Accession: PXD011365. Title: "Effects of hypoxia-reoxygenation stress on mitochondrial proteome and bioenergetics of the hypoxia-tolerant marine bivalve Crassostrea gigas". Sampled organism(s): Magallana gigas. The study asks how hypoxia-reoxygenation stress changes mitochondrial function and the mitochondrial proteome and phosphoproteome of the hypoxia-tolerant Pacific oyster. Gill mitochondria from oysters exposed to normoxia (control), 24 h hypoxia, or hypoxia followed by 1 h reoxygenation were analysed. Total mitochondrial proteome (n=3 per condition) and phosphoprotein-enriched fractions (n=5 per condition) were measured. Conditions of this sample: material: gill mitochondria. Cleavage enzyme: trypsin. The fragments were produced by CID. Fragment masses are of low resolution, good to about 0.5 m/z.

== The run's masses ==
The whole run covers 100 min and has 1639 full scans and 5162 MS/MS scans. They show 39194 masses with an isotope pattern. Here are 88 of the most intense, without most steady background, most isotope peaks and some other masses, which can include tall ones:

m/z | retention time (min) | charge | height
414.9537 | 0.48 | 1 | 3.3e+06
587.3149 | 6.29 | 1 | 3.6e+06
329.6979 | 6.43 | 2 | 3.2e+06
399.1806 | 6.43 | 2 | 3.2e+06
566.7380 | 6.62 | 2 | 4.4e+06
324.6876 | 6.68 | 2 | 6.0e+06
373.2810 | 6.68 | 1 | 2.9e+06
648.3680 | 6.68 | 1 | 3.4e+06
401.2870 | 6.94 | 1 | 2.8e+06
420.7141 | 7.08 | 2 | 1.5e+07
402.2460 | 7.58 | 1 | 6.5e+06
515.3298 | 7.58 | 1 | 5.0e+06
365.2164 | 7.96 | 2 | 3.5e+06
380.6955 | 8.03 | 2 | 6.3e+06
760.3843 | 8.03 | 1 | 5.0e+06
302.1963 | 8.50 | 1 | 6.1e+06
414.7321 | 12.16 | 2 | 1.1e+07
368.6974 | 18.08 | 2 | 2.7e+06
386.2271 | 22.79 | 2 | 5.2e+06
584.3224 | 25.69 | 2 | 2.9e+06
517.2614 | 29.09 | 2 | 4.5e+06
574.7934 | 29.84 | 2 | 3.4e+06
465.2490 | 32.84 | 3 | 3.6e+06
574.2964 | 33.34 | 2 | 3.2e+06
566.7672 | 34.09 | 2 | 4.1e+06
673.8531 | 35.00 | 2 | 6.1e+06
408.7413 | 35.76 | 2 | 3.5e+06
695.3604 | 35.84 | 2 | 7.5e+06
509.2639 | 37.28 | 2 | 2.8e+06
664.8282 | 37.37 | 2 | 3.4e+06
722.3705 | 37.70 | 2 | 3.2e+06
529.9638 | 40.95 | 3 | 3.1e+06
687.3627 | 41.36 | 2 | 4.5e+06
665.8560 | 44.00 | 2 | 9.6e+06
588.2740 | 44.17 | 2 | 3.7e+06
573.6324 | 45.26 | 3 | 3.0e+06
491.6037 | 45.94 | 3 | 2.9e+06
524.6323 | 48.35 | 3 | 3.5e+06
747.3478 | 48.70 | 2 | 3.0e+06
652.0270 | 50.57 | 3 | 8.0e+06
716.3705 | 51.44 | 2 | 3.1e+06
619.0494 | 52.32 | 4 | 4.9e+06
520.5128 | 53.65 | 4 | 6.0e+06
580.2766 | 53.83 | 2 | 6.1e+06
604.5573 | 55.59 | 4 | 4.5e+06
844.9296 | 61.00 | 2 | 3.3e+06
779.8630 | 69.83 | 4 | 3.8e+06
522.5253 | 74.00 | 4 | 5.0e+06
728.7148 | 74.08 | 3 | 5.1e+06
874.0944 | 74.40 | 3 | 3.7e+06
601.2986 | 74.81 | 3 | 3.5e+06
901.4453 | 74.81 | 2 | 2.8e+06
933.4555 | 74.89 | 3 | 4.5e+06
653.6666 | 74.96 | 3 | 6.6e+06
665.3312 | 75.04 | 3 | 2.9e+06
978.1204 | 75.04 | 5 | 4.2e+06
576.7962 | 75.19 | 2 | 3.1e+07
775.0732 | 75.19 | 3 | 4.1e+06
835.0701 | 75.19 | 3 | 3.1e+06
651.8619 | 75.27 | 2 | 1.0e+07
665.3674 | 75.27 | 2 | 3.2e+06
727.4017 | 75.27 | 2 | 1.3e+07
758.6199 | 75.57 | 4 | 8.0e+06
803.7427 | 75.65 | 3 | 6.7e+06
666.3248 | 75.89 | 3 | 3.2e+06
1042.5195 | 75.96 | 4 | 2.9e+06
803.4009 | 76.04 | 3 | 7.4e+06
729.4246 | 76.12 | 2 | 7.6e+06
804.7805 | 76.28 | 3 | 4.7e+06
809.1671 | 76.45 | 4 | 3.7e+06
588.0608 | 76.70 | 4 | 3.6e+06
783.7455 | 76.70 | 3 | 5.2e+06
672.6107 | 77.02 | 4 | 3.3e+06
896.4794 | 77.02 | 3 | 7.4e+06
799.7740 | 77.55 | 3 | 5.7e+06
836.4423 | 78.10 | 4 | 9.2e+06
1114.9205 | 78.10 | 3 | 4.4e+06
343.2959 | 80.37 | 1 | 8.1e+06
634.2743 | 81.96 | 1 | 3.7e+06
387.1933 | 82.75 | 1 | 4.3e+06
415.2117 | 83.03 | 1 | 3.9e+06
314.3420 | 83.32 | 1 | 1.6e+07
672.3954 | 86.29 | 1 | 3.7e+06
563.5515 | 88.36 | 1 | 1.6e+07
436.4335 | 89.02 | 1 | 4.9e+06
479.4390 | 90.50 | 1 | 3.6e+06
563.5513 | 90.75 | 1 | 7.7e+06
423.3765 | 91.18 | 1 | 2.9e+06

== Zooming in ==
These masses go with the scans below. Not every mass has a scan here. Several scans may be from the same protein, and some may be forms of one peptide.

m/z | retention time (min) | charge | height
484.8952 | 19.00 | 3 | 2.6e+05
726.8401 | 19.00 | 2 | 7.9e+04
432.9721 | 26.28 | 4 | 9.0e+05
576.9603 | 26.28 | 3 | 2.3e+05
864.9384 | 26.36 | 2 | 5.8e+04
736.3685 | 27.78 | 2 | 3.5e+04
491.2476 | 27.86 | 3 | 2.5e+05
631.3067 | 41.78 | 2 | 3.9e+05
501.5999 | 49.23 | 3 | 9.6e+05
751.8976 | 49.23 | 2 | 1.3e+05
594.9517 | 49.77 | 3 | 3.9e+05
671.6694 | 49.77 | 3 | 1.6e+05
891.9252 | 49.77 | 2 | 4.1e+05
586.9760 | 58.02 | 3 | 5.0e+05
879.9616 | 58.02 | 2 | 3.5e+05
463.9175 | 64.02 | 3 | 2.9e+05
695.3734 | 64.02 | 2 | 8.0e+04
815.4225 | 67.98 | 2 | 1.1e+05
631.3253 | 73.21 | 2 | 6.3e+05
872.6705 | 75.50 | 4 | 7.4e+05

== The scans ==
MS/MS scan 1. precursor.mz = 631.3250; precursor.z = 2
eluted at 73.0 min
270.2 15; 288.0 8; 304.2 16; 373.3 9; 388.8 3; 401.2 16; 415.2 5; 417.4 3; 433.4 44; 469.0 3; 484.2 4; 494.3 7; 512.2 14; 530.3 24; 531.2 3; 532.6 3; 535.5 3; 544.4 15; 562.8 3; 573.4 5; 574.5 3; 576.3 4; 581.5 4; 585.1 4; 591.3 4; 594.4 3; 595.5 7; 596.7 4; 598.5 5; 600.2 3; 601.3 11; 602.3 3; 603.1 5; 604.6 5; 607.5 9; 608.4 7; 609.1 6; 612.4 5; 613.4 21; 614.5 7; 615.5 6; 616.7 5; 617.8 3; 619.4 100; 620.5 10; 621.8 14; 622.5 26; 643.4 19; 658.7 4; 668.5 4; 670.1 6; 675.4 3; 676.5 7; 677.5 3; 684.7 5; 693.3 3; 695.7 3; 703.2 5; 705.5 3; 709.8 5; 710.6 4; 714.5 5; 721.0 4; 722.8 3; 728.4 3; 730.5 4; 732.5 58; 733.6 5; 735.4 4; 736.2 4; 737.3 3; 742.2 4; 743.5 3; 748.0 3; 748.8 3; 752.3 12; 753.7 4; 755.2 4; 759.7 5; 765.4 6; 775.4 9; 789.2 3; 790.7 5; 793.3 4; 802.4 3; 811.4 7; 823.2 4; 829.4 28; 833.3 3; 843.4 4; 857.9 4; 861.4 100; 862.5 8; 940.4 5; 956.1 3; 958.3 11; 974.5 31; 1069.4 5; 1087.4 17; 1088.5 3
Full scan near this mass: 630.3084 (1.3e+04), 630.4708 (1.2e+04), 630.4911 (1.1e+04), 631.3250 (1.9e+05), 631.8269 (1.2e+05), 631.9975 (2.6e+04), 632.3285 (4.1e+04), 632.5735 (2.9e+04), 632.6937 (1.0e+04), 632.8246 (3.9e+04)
Assigned peaks: 304.2 is y2, 433.4 is y3, 619.4 is y4, 732.5 is y5, 861.4 is y6, 974.5 is y7, 544.4 is y8++, 401.2 is b4, 530.3 is b5, 643.4 is b6, 829.4 is b7, 958.3 is b8, 601.3 is y4-H2O, 843.4 is y6-H2O, 270.2 is b3-H2O, 512.2 is b5-H2O, 811.4 is b7-H2O, 373.3 is a4, 1087.4 is b9 or y8, 622.5 is prec-H2O++, 531.2 is b5 isotope, 620.5 is y4 isotope, 733.6 is y5 isotope, 862.5 is y6 isotope
Sequence: SSLIELWEER
Confidence in the match: 99%
Protein: Spectrin alpha chain (CGI_10025721, K1R401, Magallana gigas)

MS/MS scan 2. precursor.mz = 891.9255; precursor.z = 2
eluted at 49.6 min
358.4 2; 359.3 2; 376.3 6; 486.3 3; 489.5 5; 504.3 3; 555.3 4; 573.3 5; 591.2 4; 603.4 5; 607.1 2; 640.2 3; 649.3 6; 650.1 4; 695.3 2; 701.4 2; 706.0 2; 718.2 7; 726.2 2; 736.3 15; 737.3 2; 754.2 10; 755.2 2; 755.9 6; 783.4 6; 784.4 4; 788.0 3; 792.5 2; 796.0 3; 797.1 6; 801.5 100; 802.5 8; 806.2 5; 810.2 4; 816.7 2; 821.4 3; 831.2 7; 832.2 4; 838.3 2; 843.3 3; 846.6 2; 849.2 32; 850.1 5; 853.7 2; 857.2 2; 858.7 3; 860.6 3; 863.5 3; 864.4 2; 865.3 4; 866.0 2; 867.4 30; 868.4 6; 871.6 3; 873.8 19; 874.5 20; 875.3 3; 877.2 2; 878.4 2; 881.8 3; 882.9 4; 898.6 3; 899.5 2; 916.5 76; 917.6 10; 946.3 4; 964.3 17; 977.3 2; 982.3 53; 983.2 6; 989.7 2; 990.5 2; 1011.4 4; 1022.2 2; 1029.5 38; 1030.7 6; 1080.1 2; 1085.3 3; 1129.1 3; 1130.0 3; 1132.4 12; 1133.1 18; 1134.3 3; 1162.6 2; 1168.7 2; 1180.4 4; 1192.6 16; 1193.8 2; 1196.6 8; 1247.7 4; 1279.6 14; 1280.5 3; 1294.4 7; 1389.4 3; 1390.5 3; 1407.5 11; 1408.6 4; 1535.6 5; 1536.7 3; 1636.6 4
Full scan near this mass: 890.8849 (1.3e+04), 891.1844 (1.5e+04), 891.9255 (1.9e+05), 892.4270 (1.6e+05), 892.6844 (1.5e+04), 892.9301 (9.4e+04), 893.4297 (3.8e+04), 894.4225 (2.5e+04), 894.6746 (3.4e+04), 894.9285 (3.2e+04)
Assigned peaks: 801.5 is y7, 916.5 is y8, 1029.5 is y9, 1192.6 is y10, 1279.6 is y11, 640.2 is y11++, 591.2 is b6, 754.2 is b7, 867.4 is b8, 982.3 is b9, 1180.4 is b11, 1294.4 is b12, 1407.5 is b13, 1535.6 is b14, 783.4 is y7-H2O, 573.3 is b6-H2O, 736.3 is b7-H2O, 849.2 is b8-H2O, 964.3 is b9-H2O, 1390.5 is b13-NH3, 726.2 is a7, 882.9 is prec-H2O++, 737.3 is b7-H2O isotope, 755.2 is b7 isotope, 802.5 is y7 isotope, 850.1 is b8-H2O isotope, 868.4 is b8 isotope, 917.6 is y8 isotope, 983.2 is b9 isotope, 1280.5 is y11 isotope, 1536.7 is b14 isotope
Sequence: TASDESYLDPTNLQTK
Confidence in the match: 99%
Protein: Spectrin alpha chain (CGI_10025721, K1R401, Magallana gigas)

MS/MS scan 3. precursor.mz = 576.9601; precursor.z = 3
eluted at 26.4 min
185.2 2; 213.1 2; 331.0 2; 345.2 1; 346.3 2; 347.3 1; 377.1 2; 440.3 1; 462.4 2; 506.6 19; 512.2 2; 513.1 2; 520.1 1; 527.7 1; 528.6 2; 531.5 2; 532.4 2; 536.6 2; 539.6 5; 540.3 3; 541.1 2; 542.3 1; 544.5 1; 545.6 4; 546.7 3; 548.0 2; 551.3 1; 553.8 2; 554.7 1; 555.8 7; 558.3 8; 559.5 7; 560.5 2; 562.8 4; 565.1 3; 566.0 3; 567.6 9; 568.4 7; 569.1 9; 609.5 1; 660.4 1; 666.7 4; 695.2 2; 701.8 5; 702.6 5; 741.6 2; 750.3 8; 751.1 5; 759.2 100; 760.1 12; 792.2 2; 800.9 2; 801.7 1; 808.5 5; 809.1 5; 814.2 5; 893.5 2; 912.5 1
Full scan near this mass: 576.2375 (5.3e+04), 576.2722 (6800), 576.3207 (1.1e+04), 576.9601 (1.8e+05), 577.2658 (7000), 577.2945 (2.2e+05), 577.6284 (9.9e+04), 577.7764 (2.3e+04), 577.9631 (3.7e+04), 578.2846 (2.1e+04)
Assigned peaks: 701.8 is y12++, 759.2 is y13++, 506.6 is y13+++, 808.5 is y14++, 213.1 is b2, 792.2 is b14++
Sequence: LVNANHYAADEVREK
Confidence in the match: 99%
Protein: Spectrin alpha chain (CGI_10025721, K1R401, Magallana gigas)

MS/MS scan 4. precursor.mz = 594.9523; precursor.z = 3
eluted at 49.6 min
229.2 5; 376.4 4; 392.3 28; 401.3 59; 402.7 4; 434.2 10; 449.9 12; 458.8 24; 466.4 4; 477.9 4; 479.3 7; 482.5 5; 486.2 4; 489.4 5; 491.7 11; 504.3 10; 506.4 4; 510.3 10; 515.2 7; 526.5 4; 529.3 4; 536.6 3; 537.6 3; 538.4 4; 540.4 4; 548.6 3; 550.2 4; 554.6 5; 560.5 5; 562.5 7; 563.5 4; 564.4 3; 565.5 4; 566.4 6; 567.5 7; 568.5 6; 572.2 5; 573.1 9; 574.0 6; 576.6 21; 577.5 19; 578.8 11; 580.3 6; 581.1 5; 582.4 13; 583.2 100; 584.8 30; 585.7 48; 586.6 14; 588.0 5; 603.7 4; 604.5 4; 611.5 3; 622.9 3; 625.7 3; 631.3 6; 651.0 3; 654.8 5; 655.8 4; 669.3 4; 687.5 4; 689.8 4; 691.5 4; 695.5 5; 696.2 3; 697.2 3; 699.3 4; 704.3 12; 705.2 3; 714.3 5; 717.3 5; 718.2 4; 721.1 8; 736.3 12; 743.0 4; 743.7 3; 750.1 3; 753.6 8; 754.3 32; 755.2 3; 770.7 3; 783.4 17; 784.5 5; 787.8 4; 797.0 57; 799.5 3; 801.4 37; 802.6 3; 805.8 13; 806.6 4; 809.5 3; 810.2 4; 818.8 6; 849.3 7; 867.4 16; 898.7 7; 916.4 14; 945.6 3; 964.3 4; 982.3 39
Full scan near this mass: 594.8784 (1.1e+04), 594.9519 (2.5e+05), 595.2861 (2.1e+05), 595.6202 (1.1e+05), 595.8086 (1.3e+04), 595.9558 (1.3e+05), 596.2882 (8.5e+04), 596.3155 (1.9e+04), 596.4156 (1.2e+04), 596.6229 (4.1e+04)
Same neutral mass as scan 2, at another charge and at about the same time. The peaks in common include that scan's b7, b8, b9, y7 and y8.
Assigned peaks: 801.4 is y7, 401.3 is y7++, 916.4 is y8, 458.8 is y8++, 805.8 is y14++, 504.3 is b5, 754.3 is b7, 867.4 is b8, 434.2 is b8++, 982.3 is b9, 491.7 is b9++, 783.4 is y7-H2O, 449.9 is y8-H2O++, 797.0 is y14-H2O++, 486.2 is b5-H2O, 573.1 is b6-H2O, 736.3 is b7-H2O, 704.3 is b13++ or y6, 755.2 is b7 isotope, 784.5 is y7-H2O isotope, 802.6 is y7 isotope
Sequence: TASDESYLDPTNLQTK
Confidence in the match: 99%
Protein: Spectrin alpha chain (CGI_10025721, K1R401, Magallana gigas)

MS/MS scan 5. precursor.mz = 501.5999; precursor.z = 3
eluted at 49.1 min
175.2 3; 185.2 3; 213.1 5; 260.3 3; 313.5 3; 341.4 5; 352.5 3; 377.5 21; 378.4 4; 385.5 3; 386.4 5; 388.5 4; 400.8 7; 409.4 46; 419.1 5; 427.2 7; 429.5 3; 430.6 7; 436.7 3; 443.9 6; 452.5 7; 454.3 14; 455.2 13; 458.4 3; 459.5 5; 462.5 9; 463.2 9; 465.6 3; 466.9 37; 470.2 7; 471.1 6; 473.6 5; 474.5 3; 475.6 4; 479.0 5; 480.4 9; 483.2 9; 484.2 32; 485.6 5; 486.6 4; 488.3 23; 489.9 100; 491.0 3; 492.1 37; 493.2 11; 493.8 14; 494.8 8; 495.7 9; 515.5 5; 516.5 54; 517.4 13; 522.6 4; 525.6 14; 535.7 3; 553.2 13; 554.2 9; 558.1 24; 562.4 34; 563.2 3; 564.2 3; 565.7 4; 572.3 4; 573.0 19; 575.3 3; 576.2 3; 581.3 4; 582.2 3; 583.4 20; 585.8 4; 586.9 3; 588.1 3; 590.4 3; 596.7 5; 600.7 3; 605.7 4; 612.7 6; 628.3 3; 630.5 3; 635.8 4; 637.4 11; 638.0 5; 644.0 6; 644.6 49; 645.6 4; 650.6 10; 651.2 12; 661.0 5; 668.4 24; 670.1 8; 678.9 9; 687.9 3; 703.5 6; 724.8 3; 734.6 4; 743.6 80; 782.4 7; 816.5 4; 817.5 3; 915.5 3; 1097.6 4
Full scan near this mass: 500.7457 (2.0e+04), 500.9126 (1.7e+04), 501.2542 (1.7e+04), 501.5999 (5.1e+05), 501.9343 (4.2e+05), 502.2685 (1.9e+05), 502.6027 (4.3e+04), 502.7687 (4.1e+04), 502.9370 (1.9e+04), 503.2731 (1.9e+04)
Assigned peaks: 260.3 is y2, 703.5 is y5, 409.4 is y6++, 466.9 is y7++, 516.5 is y8++, 573.0 is y9++, 637.4 is y10++, 493.8 is b8++, 558.1 is b9++, 454.3 is b4-H2O, 553.2 is b5-H2O, 668.4 is b6-H2O, 678.9 is b11++ or y11-H2O++, 495.7 is prec-H2O+++
Sequence: QTEIVDNWEKLK
Confidence in the match: 99%
Protein: Spectrin alpha chain (CGI_10025721, K1R401, Magallana gigas)

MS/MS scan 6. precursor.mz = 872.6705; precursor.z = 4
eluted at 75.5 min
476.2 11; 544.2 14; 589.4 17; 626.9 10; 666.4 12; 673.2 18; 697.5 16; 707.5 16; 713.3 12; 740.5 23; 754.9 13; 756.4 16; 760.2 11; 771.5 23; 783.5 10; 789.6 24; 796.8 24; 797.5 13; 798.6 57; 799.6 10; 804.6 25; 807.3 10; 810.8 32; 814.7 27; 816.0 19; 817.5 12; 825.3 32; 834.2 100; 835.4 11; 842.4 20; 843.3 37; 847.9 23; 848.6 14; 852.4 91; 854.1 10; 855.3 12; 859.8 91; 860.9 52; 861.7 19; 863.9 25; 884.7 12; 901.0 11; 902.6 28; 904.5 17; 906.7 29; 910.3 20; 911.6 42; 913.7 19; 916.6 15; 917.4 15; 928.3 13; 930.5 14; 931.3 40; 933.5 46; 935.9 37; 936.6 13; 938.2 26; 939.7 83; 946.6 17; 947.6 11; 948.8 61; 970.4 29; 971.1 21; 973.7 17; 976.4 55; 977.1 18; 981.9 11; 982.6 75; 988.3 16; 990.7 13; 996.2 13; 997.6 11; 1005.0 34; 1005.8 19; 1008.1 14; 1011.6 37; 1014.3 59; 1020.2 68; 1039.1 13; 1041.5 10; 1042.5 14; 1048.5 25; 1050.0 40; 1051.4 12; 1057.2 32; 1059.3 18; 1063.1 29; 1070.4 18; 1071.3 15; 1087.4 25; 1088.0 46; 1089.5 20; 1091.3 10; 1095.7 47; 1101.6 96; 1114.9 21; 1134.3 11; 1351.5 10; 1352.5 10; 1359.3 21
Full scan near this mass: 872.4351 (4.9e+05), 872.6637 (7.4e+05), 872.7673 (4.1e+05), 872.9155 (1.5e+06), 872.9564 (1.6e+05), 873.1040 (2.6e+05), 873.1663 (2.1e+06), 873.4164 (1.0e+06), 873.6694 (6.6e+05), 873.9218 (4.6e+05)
Assigned peaks: 771.5 is y7, 798.6 is y14++, 834.2 is y15++, 884.7 is y16++, 948.8 is y17++, 1005.0 is y18++, 1020.2 is y26+++, 1101.6 is y28+++, 544.2 is b5, 673.2 is b6, 760.2 is b7, 1351.5 is b11, 740.5 is b12++, 911.6 is b15++, 990.7 is b17++, 1359.3 is b23++, 928.3 is b8-H2O, 1352.5 is b11 isotope
Sequence: DADELESWIYEKLQTASDESYKDPTNLQAK
Confidence in the match: 90%
Protein: Spectrin alpha chain (CGI_10025721, K1R401, Magallana gigas)

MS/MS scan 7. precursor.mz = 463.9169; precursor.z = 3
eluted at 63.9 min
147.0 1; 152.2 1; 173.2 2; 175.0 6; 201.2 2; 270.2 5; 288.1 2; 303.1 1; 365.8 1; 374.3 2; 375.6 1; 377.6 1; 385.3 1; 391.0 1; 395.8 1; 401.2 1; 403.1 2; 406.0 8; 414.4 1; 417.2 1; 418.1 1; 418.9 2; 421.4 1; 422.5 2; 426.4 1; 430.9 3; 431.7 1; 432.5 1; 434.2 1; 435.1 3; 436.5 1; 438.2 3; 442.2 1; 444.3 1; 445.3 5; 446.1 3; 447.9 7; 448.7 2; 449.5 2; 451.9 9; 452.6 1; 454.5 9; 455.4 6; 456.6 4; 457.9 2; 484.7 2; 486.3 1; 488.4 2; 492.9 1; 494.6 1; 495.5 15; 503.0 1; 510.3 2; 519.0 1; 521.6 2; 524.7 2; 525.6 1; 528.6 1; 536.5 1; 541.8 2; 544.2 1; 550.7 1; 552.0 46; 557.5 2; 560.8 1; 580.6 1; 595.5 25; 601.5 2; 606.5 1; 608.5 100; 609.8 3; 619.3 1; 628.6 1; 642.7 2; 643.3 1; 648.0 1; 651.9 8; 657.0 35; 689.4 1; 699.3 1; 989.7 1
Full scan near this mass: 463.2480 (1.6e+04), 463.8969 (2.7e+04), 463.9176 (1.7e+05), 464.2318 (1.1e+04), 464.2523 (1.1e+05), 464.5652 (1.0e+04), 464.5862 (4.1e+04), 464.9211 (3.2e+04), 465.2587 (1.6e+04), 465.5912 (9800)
Assigned peaks: 430.9 is y6++, 495.5 is y7++, 552.0 is y8++, 608.5 is y9++, 651.9 is y10++, 435.1 is y10+++, 175.0 is b2, 270.2 is b3-H2O, 406.0 is y9+++ or b7-H2O++, 457.9 is prec-H2O+++
Sequence: SSLIELWEERK
Confidence in the match: 99%
Protein: Spectrin alpha chain (CGI_10025721, K1R401, Magallana gigas)

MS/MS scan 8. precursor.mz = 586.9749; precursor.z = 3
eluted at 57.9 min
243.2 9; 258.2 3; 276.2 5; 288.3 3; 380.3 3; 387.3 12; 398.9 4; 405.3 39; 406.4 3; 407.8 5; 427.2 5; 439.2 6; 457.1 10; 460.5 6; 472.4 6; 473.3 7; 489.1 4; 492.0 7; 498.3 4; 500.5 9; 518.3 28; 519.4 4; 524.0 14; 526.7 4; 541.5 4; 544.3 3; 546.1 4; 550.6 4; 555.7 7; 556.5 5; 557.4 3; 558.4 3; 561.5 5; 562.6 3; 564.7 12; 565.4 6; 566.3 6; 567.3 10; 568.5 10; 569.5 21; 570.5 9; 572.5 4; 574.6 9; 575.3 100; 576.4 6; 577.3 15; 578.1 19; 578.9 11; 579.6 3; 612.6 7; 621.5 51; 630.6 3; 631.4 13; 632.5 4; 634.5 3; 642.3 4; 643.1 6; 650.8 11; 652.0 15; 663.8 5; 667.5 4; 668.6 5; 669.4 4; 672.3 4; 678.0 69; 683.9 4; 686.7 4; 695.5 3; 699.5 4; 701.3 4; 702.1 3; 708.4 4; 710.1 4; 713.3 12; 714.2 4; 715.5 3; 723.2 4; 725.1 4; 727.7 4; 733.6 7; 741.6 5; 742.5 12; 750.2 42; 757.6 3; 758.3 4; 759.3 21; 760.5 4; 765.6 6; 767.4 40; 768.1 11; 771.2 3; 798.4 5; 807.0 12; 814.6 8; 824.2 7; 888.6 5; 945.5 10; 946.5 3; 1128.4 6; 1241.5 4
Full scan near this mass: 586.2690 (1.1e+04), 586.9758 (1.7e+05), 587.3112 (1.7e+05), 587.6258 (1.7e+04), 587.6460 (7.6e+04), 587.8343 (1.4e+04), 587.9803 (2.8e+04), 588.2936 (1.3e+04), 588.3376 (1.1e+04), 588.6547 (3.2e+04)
Assigned peaks: 276.2 is y2, 405.3 is y3, 518.3 is y4, 631.4 is y5, 888.6 is y7, 945.5 is y8, 473.3 is y8++, 524.0 is y9++, 652.0 is y11++, 243.2 is b2, 457.1 is b4, 713.3 is b6, 564.7 is b10++, 621.5 is b11++, 678.0 is b12++, 742.5 is b13++, 807.0 is b14++, 258.2 is y2-H2O, 387.3 is y3-H2O, 750.2 is y13-H2O++, 567.3 is b5-H2O, 759.3 is y6 or y13++, 406.4 is y3 isotope, 519.4 is y4 isotope, 632.5 is y5 isotope, 714.2 is b6 isotope, 946.5 is y8 isotope
Sequence: IETIQQTGEQLIEEK
Confidence in the match: 99%
Protein: Spectrin alpha chain (CGI_10025721, K1R401, Magallana gigas)

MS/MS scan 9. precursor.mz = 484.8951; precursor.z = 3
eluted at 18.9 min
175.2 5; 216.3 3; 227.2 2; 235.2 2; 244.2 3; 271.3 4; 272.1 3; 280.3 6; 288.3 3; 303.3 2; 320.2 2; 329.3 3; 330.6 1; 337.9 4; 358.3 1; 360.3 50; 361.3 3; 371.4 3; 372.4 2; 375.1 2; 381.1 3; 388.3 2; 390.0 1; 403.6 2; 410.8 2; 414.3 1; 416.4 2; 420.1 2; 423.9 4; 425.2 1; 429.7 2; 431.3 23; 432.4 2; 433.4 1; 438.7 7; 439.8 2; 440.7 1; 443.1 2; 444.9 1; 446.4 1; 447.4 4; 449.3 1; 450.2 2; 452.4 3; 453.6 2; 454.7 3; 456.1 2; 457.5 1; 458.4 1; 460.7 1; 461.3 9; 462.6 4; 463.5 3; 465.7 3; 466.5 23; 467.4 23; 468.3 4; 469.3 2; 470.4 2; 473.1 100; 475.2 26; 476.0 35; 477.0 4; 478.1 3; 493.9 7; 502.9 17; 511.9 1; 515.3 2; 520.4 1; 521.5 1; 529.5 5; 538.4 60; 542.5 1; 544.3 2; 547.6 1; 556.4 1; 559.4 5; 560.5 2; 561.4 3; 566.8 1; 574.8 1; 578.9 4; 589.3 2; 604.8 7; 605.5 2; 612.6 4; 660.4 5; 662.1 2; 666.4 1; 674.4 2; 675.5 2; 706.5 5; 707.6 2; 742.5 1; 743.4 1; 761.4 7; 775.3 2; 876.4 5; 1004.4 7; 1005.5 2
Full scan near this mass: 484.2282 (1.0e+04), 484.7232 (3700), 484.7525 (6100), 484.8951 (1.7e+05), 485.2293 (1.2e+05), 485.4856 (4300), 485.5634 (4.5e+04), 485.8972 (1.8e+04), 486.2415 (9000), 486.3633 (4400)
Assigned peaks: 175.2 is y1, 360.3 is y3, 431.3 is y4, 559.4 is y5, 674.4 is y6, 337.9 is y6++, 775.3 is y7, 423.9 is y8++, 561.4 is y10++, 604.8 is y11++, 461.3 is b4-H2O, 502.9 is b9-H2O++, 538.4 is b10-H2O++, 361.3 is y3 isotope, 432.4 is y4 isotope
Sequence: EDSFKATDQAGQR
Confidence in the match: 99%
Protein: Spectrin alpha chain (CGI_10025721, K1R401, Magallana gigas)

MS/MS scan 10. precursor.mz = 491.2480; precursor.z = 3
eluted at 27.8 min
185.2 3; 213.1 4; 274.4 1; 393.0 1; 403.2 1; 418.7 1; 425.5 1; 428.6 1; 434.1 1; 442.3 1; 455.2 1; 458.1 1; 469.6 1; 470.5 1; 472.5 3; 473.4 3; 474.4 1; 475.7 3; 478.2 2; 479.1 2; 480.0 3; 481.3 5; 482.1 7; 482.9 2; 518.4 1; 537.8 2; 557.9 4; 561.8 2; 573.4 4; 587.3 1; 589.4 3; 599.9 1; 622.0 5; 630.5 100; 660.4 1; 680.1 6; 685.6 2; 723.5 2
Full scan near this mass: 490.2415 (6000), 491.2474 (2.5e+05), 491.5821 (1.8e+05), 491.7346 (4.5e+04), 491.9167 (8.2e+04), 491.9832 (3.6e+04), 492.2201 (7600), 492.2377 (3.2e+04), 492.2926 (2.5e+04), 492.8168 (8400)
Against scan 3, the neutral mass is about 257.14 Da lighter. The peaks in common include scan 3's b2. Shifted by that mass, divided by the ion's charge: that scan's y12++ to 573.4 (y10++ here), y13++ to 630.5 (y11++ here), y14++ to 680.1 (y12++ here).
Assigned peaks: 589.4 is y5, 573.4 is y10++, 630.5 is y11++, 680.1 is y12++, 213.1 is b2, 185.2 is a2
Sequence: LVNANHYAADEVR
Confidence in the match: 99%
Protein: Spectrin alpha chain (CGI_10025721, K1R401, Magallana gigas)

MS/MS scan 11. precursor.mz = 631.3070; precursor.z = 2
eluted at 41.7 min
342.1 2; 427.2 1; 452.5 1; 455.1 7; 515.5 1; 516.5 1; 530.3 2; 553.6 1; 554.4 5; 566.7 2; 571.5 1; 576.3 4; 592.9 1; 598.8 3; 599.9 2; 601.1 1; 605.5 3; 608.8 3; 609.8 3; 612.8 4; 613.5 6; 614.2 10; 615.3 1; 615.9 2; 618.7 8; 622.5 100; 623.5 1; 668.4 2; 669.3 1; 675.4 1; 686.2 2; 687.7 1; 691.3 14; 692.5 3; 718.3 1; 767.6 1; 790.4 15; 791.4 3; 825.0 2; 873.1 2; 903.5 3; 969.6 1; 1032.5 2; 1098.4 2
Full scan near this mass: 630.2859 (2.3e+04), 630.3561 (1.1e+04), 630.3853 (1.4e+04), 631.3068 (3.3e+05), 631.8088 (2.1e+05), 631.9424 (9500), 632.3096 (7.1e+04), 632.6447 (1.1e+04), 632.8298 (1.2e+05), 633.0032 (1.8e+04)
Assigned peaks: 576.3 is y4, 691.3 is y5, 790.4 is y6, 903.5 is y7, 1032.5 is y8, 455.1 is b4-NH3, 554.4 is b5-NH3, 1098.4 is b9-NH3, 622.5 is prec-H2O++, 692.5 is y5 isotope, 791.4 is y6 isotope
Sequence: QTEIVDNWEK
Confidence in the match: 99%
Protein: Spectrin alpha chain (CGI_10025721, K1R401, Magallana gigas)

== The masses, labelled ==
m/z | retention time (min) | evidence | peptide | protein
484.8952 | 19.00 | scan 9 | EDSFKATDQAGQR | Spectrin alpha chain (K1R401)
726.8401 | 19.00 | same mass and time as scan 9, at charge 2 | EDSFKATDQAGQR | Spectrin alpha chain (K1R401)
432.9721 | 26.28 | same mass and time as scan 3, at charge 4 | LVNANHYAADEVREK | Spectrin alpha chain (K1R401)
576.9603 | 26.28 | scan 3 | LVNANHYAADEVREK | Spectrin alpha chain (K1R401)
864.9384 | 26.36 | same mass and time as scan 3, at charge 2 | LVNANHYAADEVREK | Spectrin alpha chain (K1R401)
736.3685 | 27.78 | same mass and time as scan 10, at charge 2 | LVNANHYAADEVR | Spectrin alpha chain (K1R401)
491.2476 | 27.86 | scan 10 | LVNANHYAADEVR | Spectrin alpha chain (K1R401)
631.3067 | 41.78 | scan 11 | QTEIVDNWEK | Spectrin alpha chain (K1R401)
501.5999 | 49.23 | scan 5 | QTEIVDNWEKLK | Spectrin alpha chain (K1R401)
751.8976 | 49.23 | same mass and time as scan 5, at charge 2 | QTEIVDNWEKLK | Spectrin alpha chain (K1R401)
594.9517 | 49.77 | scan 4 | TASDESYLDPTNLQTK | Spectrin alpha chain (K1R401)
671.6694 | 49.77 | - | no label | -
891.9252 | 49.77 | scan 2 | TASDESYLDPTNLQTK | Spectrin alpha chain (K1R401)
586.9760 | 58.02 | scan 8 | IETIQQTGEQLIEEK | Spectrin alpha chain (K1R401)
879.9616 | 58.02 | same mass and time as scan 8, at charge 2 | IETIQQTGEQLIEEK | Spectrin alpha chain (K1R401)
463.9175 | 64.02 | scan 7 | SSLIELWEERK | Spectrin alpha chain (K1R401)
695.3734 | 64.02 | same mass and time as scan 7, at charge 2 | SSLIELWEERK | Spectrin alpha chain (K1R401)
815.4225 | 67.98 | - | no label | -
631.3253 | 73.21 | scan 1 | SSLIELWEER | Spectrin alpha chain (K1R401)
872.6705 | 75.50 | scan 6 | DADELESWIYEKLQTASDESYKDPTNLQAK | Spectrin alpha chain (K1R401)

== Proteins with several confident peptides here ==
- Scans 1, 2, 3, 4, 5, 6, 7, 8, 9, 10 and 11: 10 peptides of Spectrin alpha chain (CGI_10025721, K1R401, Magallana gigas). These scans cover residues 55-84, 349-360, 427-454, 463-473, 608-623 and 641-655 of its 2475 residues.